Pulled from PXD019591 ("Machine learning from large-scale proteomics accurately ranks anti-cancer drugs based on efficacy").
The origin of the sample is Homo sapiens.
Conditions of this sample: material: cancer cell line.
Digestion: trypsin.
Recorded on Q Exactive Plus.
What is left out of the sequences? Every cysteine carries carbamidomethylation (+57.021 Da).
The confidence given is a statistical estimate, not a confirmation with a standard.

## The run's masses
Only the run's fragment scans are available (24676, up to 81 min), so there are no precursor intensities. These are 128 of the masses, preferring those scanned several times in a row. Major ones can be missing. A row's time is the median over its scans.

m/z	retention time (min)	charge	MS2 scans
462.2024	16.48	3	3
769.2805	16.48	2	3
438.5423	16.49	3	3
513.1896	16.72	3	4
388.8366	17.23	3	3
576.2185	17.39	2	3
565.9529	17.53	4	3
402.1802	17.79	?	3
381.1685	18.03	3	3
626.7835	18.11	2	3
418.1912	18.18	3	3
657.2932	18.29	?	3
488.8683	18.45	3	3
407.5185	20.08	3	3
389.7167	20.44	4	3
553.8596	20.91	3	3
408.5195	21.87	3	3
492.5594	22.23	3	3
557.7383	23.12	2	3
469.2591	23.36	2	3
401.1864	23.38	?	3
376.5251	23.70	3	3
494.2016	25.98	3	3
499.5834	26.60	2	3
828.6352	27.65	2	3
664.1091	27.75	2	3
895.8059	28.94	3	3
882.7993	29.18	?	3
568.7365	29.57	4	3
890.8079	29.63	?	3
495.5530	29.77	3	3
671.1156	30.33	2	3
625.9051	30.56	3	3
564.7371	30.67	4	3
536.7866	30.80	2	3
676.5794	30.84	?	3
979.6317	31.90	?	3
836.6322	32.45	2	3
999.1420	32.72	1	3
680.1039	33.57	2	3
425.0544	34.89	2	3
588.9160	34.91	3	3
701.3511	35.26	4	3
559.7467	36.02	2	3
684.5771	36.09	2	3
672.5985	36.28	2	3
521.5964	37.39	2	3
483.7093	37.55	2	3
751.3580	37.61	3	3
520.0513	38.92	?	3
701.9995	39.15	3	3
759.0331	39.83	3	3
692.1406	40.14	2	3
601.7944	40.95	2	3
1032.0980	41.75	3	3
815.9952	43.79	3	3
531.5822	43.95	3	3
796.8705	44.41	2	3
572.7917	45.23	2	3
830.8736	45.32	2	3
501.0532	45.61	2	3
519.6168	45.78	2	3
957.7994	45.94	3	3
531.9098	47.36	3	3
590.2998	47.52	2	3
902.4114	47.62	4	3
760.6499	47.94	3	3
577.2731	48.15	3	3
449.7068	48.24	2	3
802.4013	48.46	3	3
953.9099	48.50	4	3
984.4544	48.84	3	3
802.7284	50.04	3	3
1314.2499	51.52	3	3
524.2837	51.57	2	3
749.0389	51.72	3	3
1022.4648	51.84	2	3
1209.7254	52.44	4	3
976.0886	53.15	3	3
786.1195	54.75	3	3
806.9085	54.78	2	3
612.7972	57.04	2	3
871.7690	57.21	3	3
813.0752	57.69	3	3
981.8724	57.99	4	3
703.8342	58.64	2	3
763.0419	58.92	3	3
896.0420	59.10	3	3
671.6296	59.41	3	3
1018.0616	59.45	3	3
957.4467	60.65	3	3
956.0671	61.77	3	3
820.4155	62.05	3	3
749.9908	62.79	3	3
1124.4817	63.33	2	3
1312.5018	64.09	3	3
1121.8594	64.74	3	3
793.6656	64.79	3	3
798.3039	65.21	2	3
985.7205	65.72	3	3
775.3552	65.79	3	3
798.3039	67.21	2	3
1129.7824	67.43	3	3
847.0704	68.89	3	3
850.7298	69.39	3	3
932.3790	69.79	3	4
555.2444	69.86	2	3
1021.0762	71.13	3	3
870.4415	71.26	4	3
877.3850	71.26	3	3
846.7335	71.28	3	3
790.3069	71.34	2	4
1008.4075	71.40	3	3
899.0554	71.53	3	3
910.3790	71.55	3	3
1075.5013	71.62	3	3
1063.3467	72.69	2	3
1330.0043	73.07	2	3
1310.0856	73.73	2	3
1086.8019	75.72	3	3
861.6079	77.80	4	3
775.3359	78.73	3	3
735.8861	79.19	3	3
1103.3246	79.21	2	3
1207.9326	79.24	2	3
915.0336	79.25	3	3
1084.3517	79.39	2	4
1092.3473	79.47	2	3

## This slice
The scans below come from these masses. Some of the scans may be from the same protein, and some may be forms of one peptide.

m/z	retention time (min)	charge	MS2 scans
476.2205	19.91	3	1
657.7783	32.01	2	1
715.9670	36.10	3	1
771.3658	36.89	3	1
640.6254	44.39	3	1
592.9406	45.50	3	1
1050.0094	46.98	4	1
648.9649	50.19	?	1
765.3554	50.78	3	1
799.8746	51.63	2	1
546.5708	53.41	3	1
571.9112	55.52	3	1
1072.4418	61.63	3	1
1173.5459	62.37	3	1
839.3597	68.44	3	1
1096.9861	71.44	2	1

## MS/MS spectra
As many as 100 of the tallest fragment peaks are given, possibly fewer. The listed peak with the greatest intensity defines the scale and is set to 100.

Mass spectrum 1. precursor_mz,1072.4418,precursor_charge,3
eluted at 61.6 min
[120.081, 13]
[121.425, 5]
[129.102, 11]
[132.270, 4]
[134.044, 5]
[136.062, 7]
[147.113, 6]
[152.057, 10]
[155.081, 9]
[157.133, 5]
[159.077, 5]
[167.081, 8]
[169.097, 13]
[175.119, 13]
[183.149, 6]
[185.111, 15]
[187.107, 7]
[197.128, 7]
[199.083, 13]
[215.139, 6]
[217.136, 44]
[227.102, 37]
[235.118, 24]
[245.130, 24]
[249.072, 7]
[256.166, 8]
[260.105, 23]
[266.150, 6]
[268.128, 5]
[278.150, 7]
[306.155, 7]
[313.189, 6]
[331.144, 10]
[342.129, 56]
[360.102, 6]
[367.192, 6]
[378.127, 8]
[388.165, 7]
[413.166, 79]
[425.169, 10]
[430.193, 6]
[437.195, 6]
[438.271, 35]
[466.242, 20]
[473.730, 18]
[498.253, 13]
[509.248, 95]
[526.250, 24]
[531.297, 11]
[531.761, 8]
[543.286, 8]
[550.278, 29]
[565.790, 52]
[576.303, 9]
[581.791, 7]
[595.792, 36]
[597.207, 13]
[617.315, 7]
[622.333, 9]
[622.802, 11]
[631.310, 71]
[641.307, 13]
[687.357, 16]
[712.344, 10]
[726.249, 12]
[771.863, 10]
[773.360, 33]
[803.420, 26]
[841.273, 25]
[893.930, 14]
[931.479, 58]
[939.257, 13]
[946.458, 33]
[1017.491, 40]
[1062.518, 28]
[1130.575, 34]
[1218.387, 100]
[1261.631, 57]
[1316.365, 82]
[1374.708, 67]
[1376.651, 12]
Possible identities: {"MLPHAPGVQMQAIPEDAIPEES[Phospho]GDEDEDD": "90%"}
Annotation: 1218.387 -> y11-H3PO4, 1316.365 -> y11, 413.166 -> int PEDA, 631.310 -> b12++, 1374.708 -> b13, 931.479 -> b9, 342.129 -> int PED, 217.136 -> a2, 227.102 -> int PE, 595.792 -> b11++, 550.278 -> b5, 1062.518 -> b10, 803.420 -> b8, 235.118 -> int PH, 245.130 -> b2, 526.250 -> int PEDAI, 260.105 -> int QM, 466.242 -> b9++, 893.930 -> b17++, 169.097 -> int AP, 641.307 -> int PGVQMQ, 622.802 -> b12-NH3++, 331.144 -> int MQA, 155.081 -> int PG, 531.761 -> b10++, 249.072 -> y2, 388.165 -> int QMQ, 306.155 -> int PHA, 313.189 -> int QAI, 360.102 -> y3-H2O, 134.044 -> y1

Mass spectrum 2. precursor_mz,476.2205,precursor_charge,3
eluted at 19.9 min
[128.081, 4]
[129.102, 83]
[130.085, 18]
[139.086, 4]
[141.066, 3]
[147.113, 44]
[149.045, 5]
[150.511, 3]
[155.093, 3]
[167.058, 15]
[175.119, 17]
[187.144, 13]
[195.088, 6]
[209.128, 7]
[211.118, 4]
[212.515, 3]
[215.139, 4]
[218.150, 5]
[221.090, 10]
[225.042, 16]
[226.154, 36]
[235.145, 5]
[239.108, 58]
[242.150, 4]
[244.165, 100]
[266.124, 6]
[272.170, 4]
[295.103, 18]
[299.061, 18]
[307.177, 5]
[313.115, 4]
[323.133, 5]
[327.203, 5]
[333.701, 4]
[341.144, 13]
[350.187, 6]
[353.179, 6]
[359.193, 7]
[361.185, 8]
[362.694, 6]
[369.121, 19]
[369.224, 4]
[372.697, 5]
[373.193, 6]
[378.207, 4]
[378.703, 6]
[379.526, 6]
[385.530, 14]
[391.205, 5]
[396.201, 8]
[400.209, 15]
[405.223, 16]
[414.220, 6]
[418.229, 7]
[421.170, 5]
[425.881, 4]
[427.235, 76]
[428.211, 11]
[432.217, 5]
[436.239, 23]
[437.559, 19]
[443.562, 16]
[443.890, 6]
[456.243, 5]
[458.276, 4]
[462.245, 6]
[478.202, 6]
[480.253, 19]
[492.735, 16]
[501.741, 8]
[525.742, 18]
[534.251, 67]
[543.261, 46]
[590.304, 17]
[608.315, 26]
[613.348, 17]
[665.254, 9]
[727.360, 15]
Possible identities: {"HTLQQHQET[Phospho]PK": "99%"}
Annotation: 244.165 -> y2, 129.102 -> y1-H2O, 543.261 -> b9-H3PO4++, 147.113 -> y1, 226.154 -> y2-H2O, 608.315 -> b5, 480.253 -> b4, 130.085 -> y1-NH3, 590.304 -> b5-H2O, 492.735 -> b8-H2O++, 443.562 -> parent-H3PO4+++, 727.360 -> b6-H2O, 428.211 -> b7-H2O++, 665.254 -> y5-NH3, 361.185 -> y6-H3PO4++, 501.741 -> b8++, 462.245 -> b4-H2O, 373.193 -> b6++, 456.243 -> y4-H3PO4, 327.203 -> y3-H3PO4, 211.118 -> a2

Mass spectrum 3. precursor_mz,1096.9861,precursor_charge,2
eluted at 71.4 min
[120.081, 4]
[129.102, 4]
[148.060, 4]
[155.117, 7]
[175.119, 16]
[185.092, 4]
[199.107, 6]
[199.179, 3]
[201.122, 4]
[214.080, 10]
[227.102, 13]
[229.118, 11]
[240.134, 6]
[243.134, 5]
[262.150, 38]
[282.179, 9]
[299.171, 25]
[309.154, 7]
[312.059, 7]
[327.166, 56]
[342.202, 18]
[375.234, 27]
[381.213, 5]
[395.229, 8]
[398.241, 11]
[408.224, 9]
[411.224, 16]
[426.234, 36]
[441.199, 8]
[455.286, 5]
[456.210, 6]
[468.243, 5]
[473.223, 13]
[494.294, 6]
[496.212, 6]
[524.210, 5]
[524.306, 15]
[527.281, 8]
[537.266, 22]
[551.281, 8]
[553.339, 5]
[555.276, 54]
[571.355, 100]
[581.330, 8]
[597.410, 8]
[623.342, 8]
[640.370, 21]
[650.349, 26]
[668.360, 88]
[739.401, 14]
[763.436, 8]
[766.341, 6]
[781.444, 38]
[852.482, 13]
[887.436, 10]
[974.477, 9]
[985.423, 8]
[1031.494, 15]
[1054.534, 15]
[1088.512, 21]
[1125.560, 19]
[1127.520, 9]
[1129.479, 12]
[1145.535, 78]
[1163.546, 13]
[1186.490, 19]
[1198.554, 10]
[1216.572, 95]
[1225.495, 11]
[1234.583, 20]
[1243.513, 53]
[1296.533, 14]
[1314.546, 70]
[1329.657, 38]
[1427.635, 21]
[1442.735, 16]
Possible identities: {"SGS[Phospho]IVELIAGGGSSCS[Phospho]PVLSR": "65%", "S[Phospho]GSIVELIAGGGSSCS[Phospho]PVLSR": "30%"}
Positional isomers that this scan does not fully resolve.
Annotation (top candidate): 571.355 -> y5, 1216.572 -> y13-H3PO4, 668.360 -> b7-H3PO4, 1145.535 -> y12-H3PO4, 1314.546 -> y13, 327.166 -> b4-H3PO4, 555.276 -> b6-H3PO4, 1243.513 -> y12, 1329.657 -> y14-H3PO4, 781.444 -> b8-H3PO4, 262.150 -> y2, 426.234 -> b5-H3PO4, 375.234 -> y3, 299.171 -> int IAGG, 640.370 -> y6-H3PO4, 1427.635 -> y14, 1088.512 -> y11-H3PO4, 1186.490 -> y11, 342.202 -> int IVE, 1442.735 -> y15-H3PO4, 175.119 -> y1, 1031.494 -> y10-H3PO4, 1296.533 -> y13-H2O, 852.482 -> b9-H3PO4, 1129.479 -> y10, 229.118 -> int VE, 1225.495 -> y12-H2O, 214.080 -> b3-H3PO4, 887.436 -> y8-H3PO4, 974.477 -> y9-H3PO4, 985.423 -> y8, 312.059 -> b3, 496.212 -> a5, 766.341 -> b7, 524.210 -> b5, 553.339 -> y5-H2O, 455.286 -> int IVEL, 243.134 -> int EL, 201.122 -> int LS

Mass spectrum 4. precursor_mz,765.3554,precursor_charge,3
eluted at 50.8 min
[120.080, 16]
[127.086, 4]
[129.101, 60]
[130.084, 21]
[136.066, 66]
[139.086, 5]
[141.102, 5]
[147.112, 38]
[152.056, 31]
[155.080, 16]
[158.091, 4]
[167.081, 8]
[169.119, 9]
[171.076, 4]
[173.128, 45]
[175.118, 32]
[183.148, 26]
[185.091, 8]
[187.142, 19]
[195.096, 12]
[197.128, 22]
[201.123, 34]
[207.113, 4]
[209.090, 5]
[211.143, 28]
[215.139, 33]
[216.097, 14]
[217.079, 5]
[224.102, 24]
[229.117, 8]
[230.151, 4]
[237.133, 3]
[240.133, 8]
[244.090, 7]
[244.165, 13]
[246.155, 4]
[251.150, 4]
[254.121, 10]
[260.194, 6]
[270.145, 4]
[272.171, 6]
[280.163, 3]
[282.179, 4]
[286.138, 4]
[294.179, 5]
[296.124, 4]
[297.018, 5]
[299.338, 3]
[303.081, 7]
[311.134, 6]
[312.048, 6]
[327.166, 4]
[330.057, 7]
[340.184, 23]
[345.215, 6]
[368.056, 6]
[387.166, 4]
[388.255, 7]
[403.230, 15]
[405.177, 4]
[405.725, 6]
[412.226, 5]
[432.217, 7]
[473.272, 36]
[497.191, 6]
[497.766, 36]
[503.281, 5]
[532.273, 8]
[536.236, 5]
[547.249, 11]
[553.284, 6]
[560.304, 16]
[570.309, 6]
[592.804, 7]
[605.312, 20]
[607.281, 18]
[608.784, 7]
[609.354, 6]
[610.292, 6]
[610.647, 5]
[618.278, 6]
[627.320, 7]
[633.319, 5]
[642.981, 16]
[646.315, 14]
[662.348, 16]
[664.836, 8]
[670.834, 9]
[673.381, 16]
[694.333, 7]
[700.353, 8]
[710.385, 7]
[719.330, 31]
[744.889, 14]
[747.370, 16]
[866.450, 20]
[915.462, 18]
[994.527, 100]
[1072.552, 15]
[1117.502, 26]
Possible identities: {"S[Phospho]GTTSESGALSLEPSHIGDLQK": "25%", "SGTTS[Phospho]ESGALSLEPSHIGDLQK": "25%", "SGTT[Phospho]SESGALSLEPSHIGDLQK": "20%", "SGT[Phospho]TSESGALSLEPSHIGDLQK": "15%"}
Positional isomers that this scan does not fully resolve.
Annotation (top candidate): 994.527 -> y9, 129.101 -> y1-H2O, 147.112 -> y1, 497.766 -> y9++, 673.381 -> y6, 662.348 -> y12++, 560.304 -> y5, 710.385 -> y13-NH3++, 388.255 -> y3, 553.284 -> y10-H2O++, 405.725 -> y7++, 503.281 -> y4

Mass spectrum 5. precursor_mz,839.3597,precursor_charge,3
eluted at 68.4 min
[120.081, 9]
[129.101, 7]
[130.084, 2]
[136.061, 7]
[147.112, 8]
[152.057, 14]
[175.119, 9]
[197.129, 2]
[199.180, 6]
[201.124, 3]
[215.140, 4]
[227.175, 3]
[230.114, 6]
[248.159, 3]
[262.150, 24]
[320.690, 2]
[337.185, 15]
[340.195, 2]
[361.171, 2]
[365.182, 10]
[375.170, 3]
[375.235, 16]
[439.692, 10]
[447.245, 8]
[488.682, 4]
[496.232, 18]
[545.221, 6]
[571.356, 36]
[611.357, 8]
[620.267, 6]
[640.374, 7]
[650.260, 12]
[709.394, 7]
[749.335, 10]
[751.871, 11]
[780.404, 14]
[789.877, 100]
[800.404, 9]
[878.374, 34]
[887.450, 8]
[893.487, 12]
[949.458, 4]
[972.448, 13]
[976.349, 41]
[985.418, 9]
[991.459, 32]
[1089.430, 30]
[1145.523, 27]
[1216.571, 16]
Possible identities: {"SRS[Phospho]GS[Phospho]IVELIAGGGSSCS[Phospho]PVLSR": "55%", "S[Phospho]RSGS[Phospho]IVELIAGGGSSCS[Phospho]PVLSR": "25%", "S[Phospho]RS[Phospho]GSIVELIAGGGSSCS[Phospho]PVLSR": "20%"}
Positional isomers that this scan does not fully resolve.
Annotation (top candidate): 976.349 -> b8, 571.356 -> y5, 878.374 -> b8-H3PO4, 991.459 -> b9-H3PO4, 1089.430 -> b9, 1145.523 -> y12-H3PO4, 262.150 -> y2, 496.232 -> b9-H3PO4++, 1216.571 -> y13-H3PO4, 375.235 -> y3, 650.260 -> b6-H3PO4, 439.692 -> b8-H3PO4++, 749.335 -> b7-H3PO4, 800.404 -> y7-H3PO4, 175.119 -> y1, 985.418 -> y8, 887.450 -> y8-H3PO4, 640.374 -> y6-H3PO4, 545.221 -> b9++, 199.180 -> int LI-CO, 488.682 -> b8++, 375.170 -> b7-H3PO4++, 227.175 -> int LI, 201.124 -> int LS, 320.690 -> y6-H3PO4++, 197.129 -> int PV, 361.171 -> y6-NH3++

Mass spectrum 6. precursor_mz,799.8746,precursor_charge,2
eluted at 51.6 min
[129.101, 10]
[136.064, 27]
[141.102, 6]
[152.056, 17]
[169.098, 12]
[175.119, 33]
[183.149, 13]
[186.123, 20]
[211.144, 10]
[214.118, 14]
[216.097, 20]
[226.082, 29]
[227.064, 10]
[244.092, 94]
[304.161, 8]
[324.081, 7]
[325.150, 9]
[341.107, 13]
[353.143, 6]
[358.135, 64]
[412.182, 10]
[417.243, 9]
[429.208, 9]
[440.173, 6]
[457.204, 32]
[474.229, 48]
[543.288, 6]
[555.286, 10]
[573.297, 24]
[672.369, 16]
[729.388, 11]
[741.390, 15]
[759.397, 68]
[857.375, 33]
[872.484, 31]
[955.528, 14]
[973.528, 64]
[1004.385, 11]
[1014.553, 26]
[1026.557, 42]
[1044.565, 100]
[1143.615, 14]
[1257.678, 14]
Possible identities: {"NENVATLSVSS[Phospho]LER": "60%", "NENVATLSVS[Phospho]SLER": "40%"}
Positional isomers that this scan does not fully resolve.
Annotation (top candidate): 1044.565 -> y10-H3PO4, 244.092 -> b2, 759.397 -> y7-H3PO4, 973.528 -> y9-H3PO4, 358.135 -> b3, 175.119 -> y1, 857.375 -> y7, 457.204 -> b4, 872.484 -> y8-H3PO4, 226.082 -> b2-H2O, 573.297 -> y5-H3PO4, 186.123 -> int NV-CO, 216.097 -> a2, 672.369 -> y6-H3PO4, 214.118 -> int NV, 1257.678 -> y12-H3PO4, 341.107 -> b3-NH3, 227.064 -> b2-NH3, 429.208 -> a4, 417.243 -> y3, 304.161 -> y2, 440.173 -> b4-NH3

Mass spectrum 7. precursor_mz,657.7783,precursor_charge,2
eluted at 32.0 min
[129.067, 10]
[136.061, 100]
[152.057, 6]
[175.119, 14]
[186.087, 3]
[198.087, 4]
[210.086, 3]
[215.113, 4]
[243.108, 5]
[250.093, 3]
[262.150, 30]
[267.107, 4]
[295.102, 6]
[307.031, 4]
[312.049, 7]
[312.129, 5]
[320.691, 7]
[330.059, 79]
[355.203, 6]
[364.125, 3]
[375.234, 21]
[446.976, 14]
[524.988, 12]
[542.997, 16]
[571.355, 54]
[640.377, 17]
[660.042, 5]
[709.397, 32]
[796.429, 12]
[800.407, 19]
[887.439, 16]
Possible identities: {"AGGGSSCS[Phospho]PVLSR": "99%"}
Annotation: 571.355 -> y5, 262.150 -> y2, 375.234 -> y3, 800.407 -> y7-H3PO4, 640.377 -> y6-H3PO4, 887.439 -> y8-H3PO4, 175.119 -> y1, 129.067 -> b2, 320.691 -> y6-H3PO4++, 312.129 -> b5-H2O, 243.108 -> b4, 215.113 -> a4, 364.125 -> int S[Phospho]PV, 186.087 -> b3

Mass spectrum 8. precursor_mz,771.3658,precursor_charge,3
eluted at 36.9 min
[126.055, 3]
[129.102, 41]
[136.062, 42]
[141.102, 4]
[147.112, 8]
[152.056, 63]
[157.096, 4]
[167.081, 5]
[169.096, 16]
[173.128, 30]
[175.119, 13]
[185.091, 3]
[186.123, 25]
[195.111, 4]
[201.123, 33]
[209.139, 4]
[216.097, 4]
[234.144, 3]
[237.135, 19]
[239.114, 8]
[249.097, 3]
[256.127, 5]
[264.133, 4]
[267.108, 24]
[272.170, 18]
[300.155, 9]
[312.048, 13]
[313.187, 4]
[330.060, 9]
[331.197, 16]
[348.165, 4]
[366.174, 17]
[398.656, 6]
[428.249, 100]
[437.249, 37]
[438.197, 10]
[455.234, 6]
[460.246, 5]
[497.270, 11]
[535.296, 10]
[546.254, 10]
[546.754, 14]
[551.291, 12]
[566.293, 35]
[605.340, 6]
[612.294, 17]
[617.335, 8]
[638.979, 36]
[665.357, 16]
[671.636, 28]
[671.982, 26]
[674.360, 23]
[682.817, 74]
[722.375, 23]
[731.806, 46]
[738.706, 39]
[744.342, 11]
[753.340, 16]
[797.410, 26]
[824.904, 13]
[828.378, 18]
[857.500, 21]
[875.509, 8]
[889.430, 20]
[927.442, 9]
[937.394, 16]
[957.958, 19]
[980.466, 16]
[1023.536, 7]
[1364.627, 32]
Possible identities: {"SLVHEVGKPPQDVTDDS[Phospho]PPSK": "95%"}
Annotation: 428.249 -> y4, 682.817 -> y13-H3PO4++, 731.806 -> y13++, 129.102 -> y1-H2O, 738.706 -> parent-H3PO4+++, 437.249 -> b4, 566.293 -> b5, 201.123 -> b2, 1364.627 -> y13-H3PO4, 173.128 -> a2, 671.636 -> y18+++, 186.123 -> int GK, 267.108 -> int HE, 722.375 -> b7, 889.430 -> y17-H3PO4++, 237.135 -> int VH, 957.958 -> y18-H3PO4++, 828.378 -> y8-H3PO4, 366.174 -> int VHE, 612.294 -> y6-H3PO4, 665.357 -> b6, 331.197 -> y3, 824.904 -> y16-H3PO4++, 497.270 -> y5-H3PO4, 438.197 -> int PPQD, 927.442 -> y9-H3PO4, 239.114 -> int HE-CO, 147.112 -> y1, 167.081 -> int PS-H2O, 195.111 -> int PP, 348.165 -> int VHE-H2O, 209.139 -> int VH-CO, 313.187 -> y3-H2O, 157.096 -> y3-H2O++, 185.091 -> int PS, 234.144 -> y2, 249.097 -> int HE-H2O

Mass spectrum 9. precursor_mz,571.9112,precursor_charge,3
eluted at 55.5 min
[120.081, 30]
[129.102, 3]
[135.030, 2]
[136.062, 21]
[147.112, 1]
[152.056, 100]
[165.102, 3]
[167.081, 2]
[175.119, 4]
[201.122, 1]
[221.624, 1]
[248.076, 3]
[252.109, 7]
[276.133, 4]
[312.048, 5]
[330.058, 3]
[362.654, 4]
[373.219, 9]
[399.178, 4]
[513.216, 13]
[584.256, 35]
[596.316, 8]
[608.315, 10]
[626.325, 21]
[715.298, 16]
Possible identities: unidentified

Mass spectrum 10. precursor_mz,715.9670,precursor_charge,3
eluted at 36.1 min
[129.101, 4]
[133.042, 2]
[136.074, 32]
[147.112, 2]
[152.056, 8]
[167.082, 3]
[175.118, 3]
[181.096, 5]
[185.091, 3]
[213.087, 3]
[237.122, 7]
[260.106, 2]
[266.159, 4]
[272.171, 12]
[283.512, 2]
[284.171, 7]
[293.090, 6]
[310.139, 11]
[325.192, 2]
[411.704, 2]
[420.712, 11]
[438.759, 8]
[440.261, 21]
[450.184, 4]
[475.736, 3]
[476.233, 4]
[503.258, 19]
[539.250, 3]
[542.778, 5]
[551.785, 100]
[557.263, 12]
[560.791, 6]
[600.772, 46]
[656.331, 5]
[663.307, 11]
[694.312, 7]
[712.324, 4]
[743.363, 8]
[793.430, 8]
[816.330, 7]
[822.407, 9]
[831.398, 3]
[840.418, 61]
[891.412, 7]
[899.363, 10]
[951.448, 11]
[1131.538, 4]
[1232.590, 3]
Possible identities: {"AGSSGNS[Phospho]CITYQPSVSGEHK": "30%", "AGSS[Phospho]GNSCITYQPSVSGEHK": "30%", "AGS[Phospho]SGNSCITYQPSVSGEHK": "25%"}
Positional isomers that this scan does not fully resolve.
Annotation (top candidate): 840.418 -> y8, 136.074 -> imm. Y, 557.263 -> y5, 951.448 -> y9-NH3, 420.712 -> y8++, 822.407 -> y8-H2O, 743.363 -> y7, 816.330 -> b9-H3PO4, 284.171 -> y2, 656.331 -> y6, 266.159 -> y2-H2O, 1131.538 -> y10, 129.101 -> y1-H2O, 476.233 -> y9-NH3++, 539.250 -> y5-H2O, 1232.590 -> y11, 475.736 -> y9-H2O++, 411.704 -> y8-H2O++, 133.042 -> imm. C(cam), 147.112 -> y1

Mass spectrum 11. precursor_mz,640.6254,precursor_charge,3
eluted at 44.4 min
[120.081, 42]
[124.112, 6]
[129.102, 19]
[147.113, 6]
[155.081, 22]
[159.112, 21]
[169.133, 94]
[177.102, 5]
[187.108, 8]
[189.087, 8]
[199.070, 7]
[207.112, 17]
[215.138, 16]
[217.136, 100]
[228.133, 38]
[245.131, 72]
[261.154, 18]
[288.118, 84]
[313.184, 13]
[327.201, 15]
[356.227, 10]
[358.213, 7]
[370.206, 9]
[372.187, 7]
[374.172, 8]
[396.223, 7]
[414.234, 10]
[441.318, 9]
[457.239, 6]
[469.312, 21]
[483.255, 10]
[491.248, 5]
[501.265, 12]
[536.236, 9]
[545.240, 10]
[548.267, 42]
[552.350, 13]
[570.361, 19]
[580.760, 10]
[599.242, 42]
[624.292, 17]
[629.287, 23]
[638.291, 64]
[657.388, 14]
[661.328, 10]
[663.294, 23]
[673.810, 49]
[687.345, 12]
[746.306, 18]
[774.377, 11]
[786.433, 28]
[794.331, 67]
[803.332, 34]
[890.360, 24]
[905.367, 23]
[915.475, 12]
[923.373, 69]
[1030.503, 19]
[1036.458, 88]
Possible identities: {"KGGLLTSEEDSGFSTS[Phospho]PK": "98%"}
Annotation: 1036.458 -> y10-H3PO4, 120.081 -> imm. F, 599.242 -> y5, 228.133 -> int GGL, 803.332 -> y7, 786.433 -> b8, 890.360 -> y8, 469.312 -> b5, 570.361 -> b6, 129.102 -> y1-H2O, 1030.503 -> b10, 746.306 -> y6, 657.388 -> b7, 552.350 -> b6-H2O, 313.184 -> y3-H3PO4, 915.475 -> b9, 501.265 -> y5-H3PO4, 356.227 -> b4, 414.234 -> y4-H3PO4, 441.318 -> a5, 147.113 -> y1

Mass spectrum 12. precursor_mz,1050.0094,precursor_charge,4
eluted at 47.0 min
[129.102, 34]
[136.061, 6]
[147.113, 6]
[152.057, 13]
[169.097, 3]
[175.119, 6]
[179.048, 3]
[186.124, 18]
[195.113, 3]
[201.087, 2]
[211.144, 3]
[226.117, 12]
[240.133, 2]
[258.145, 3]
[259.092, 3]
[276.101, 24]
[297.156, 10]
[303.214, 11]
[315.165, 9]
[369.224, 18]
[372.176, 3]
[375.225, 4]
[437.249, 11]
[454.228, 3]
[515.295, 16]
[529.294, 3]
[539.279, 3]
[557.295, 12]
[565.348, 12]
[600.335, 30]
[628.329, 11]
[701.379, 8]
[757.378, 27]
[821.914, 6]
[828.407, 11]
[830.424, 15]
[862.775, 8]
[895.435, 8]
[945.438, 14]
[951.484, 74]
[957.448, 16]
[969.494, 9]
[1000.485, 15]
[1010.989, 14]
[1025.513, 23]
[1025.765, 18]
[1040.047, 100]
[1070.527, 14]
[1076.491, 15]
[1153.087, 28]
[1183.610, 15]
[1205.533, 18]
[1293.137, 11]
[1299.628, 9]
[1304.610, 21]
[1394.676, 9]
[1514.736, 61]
Possible identities: no reliable match

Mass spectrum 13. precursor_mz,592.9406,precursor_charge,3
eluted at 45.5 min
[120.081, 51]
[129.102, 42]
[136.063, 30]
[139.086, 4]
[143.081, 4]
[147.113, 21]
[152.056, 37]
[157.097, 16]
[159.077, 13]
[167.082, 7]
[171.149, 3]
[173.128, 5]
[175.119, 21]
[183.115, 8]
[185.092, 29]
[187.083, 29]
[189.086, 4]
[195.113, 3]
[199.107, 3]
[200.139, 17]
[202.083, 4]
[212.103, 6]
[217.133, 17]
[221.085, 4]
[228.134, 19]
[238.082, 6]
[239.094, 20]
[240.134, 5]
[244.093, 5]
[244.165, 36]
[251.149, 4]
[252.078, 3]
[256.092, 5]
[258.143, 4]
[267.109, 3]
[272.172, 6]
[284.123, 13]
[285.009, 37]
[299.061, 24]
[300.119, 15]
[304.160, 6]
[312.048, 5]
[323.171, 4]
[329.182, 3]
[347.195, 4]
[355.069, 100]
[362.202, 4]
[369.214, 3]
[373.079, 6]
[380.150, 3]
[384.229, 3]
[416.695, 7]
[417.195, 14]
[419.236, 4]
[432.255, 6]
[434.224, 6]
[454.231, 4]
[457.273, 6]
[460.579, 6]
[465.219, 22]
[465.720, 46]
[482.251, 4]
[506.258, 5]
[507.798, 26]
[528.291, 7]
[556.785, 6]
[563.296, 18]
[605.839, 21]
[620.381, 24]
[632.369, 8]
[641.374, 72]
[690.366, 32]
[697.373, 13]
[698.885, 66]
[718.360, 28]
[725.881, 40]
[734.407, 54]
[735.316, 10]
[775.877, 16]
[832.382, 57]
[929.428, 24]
Possible identities: {"[Acetyl]-AADVS[Phospho]VTHRPPLS[Phospho]PK": "99%"}
Annotation: 832.382 -> y14++, 129.102 -> y1-H2O, 244.165 -> y2, 690.366 -> y12-H3PO4++, 185.092 -> b2, 507.798 -> y9-H3PO4++, 620.381 -> y6-H3PO4, 147.113 -> y1, 157.097 -> a2, 300.119 -> b3, 167.082 -> b2-H2O, 457.273 -> y8-H3PO4++, 556.785 -> y9++, 506.258 -> y8++

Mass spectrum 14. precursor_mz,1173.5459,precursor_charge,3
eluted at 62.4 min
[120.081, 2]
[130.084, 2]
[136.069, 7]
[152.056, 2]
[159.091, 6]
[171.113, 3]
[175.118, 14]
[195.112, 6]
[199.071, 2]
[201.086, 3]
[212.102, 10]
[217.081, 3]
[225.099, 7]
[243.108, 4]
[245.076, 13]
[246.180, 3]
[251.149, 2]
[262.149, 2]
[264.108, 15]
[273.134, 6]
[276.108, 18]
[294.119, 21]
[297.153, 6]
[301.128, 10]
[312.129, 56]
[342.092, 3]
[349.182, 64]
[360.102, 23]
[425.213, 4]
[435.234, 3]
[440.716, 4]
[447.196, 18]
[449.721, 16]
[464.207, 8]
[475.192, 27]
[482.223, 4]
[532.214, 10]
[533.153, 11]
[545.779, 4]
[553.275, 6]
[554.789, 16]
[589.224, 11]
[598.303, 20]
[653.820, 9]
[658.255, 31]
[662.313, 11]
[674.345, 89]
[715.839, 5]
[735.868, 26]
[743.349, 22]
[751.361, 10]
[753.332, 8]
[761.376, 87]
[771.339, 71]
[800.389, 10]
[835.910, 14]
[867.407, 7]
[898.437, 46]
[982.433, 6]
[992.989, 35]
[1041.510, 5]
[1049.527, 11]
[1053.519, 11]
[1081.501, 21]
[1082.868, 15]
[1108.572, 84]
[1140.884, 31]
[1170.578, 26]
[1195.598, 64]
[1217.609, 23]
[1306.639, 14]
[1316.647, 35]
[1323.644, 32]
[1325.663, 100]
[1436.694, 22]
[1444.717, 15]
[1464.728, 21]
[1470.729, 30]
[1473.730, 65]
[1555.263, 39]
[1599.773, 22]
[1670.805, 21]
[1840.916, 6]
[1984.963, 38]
Possible identities: {"SSHYGGS[Phospho]LPNVNQIGSGLAEFQSPLHSPLDSSR": "99%"}
Annotation: 1325.663 -> y25++, 674.345 -> y6, 761.376 -> y7, 1108.572 -> y10, 771.339 -> b8-H3PO4, 1473.730 -> y29-H3PO4++, 1195.598 -> y11, 349.182 -> y3, 312.129 -> b3, 898.437 -> y8, 1555.263 -> y30-H3PO4++, 1984.963 -> y19, 1316.647 -> y25-H2O++, 992.989 -> y19++, 1140.884 -> parent-H3PO4+++, 658.255 -> b7-H3PO4, 1470.729 -> y13, 475.192 -> b4, 735.868 -> y13++, 1170.578 -> y22++, 1599.773 -> y14, 1436.694 -> b14-H3PO4, 1670.805 -> y15, 1081.501 -> b11-H3PO4, 294.119 -> b3-H2O, 598.303 -> y11++, 447.196 -> a4, 554.789 -> y10++, 449.721 -> y8++, 835.910 -> y15++, 175.118 -> y1, 1306.639 -> y12-NH3, 1049.527 -> y20++, 301.128 -> int HY, 532.214 -> b5, 212.102 -> int PN, 800.389 -> y14++, 653.820 -> y12-NH3++, 464.207 -> y4, 225.099 -> int SH, 553.275 -> int PNVNQ, 1840.916 -> y17, 273.134 -> int HY-CO, 982.433 -> b10-H3PO4, 545.779 -> y10-H2O++, 440.716 -> y8-H2O++, 425.213 -> int PNVN, 243.108 -> int NQ, 171.113 -> int IG, 435.234 -> int SPLH, 201.086 -> int AE, 120.081 -> imm. F, 251.149 -> int LH, 262.149 -> y2

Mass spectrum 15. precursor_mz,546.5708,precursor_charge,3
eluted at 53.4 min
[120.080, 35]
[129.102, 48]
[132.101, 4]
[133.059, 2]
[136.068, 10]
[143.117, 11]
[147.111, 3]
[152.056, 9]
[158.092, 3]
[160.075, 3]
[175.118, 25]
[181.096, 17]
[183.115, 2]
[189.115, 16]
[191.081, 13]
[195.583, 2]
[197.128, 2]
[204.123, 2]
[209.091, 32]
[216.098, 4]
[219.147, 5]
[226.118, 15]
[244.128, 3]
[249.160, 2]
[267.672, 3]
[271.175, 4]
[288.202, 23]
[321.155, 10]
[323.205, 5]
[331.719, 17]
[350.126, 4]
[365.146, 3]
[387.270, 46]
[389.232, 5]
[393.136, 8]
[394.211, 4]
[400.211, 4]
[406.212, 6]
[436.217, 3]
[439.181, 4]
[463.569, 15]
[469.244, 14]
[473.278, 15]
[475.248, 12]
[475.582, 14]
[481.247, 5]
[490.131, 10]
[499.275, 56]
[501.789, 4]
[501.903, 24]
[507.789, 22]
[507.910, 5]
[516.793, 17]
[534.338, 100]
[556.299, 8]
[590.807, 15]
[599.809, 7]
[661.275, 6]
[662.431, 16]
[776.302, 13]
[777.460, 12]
Possible identities: {"QPS[Phospho]DSS[Phospho]VDKFVLR": "90%", "QPS[Phospho]DS[Phospho]SVDKFVLR": "10%"}
Positional isomers that this scan does not fully resolve.
Annotation (top candidate): 534.338 -> y4, 387.270 -> y3, 120.080 -> imm. F, 209.091 -> b2-NH3, 175.118 -> y1, 288.202 -> y2, 516.793 -> y9-H3PO4++, 331.719 -> y5++, 662.431 -> y5, 473.278 -> y8-H3PO4++, 226.118 -> b2, 777.460 -> y6, 490.131 -> b4-H2O, 389.232 -> y6++, 323.205 -> y5-NH3++, 271.175 -> y2-NH3, 244.128 -> int DK, 267.672 -> y4++, 158.092 -> y1-NH3

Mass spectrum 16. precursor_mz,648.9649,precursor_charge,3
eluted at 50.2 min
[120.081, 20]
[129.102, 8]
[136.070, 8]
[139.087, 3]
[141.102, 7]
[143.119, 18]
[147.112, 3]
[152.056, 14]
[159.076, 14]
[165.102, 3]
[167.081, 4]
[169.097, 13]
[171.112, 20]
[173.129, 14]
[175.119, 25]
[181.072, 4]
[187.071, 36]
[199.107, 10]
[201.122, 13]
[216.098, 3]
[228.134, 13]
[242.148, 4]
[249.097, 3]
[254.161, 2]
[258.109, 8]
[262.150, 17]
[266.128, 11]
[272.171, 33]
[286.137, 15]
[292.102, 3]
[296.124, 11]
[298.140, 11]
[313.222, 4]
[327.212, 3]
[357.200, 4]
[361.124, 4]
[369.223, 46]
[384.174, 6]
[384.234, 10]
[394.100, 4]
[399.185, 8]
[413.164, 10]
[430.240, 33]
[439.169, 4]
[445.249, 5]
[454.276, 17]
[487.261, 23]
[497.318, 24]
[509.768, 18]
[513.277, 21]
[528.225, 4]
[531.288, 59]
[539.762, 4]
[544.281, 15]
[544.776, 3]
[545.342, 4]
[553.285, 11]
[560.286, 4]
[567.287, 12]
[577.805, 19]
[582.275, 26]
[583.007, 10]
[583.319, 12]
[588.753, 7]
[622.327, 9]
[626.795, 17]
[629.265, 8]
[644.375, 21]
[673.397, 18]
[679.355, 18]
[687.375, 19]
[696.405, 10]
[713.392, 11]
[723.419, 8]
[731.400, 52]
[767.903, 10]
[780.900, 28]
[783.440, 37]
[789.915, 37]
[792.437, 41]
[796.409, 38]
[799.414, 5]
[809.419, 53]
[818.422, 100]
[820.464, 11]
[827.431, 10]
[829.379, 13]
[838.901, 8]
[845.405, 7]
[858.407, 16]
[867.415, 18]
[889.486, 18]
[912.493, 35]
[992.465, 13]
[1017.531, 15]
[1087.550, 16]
Possible identities: {"LGGLRPES[Phospho]PESLTS[Phospho]VSR": "95%"}
Annotation: 531.288 -> y5-H3PO4, 731.400 -> y7-H3PO4, 792.437 -> b8-H3PO4, 430.240 -> y4-H3PO4, 175.119 -> y1, 497.318 -> b5, 644.375 -> y6-H3PO4, 171.112 -> b2, 509.768 -> b10-H3PO4++, 867.415 -> y16-H3PO4++, 889.486 -> b9-H3PO4, 143.119 -> a2, 262.150 -> y2, 829.379 -> y7, 228.134 -> b3, 553.285 -> b11-H3PO4++, 384.234 -> int GGLR, 723.419 -> b7, 838.901 -> y15-H3PO4++, 629.265 -> y5, 445.249 -> b9-H3PO4++, 394.100 -> int PES[Phospho], 327.212 -> int GLR

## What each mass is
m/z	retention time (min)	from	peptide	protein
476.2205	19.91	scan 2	HTLQQHQET[Phospho]PK	NUFIP2
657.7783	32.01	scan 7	AGGGSSCS[Phospho]PVLSR	HTT
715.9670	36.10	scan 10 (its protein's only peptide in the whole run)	AGSSGNS[Phospho]CITYQPSVSGEHK (site uncertain)	PIP5K1A (rests on one peptide)
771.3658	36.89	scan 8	SLVHEVGKPPQDVTDDS[Phospho]PPSK	SPEN
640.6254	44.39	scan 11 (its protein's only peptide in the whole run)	KGGLLTSEEDSGFSTS[Phospho]PK	ZNF148 (rests on one peptide)
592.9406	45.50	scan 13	[Acetyl]-AADVS[Phospho]VTHRPPLS[Phospho]PK	RAVER1 (or a close relative)
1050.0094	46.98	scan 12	not assigned	-
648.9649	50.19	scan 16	LGGLRPES[Phospho]PESLTS[Phospho]VSR	CCDC86
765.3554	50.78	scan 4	S[Phospho]GTTSESGALSLEPSHIGDLQK (only a guess)	NUFIP2, if the peptide is right
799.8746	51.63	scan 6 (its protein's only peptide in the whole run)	NENVATLSVSS[Phospho]LER (site uncertain)	ADGRB1 (rests on one peptide)
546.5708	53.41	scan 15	QPS[Phospho]DSS[Phospho]VDKFVLR (site uncertain)	HTT
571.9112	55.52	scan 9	not assigned	-
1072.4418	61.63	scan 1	MLPHAPGVQMQAIPEDAIPEES[Phospho]GDEDEDD	HDAC1
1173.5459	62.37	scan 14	SSHYGGS[Phospho]LPNVNQIGSGLAEFQSPLHSPLDSSR	CRTC2
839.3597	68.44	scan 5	SRS[Phospho]GS[Phospho]IVELIAGGGSSCS[Phospho]PVLSR (site uncertain)	HTT
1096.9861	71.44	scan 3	SGS[Phospho]IVELIAGGGSSCS[Phospho]PVLSR (site uncertain)	HTT

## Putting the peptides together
- Scans 3, 5, 7 and 15: 4 peptides of Huntingtin (HTT, P42858). These scans cover residues 415-437 and 638-650 of its 3142 residues.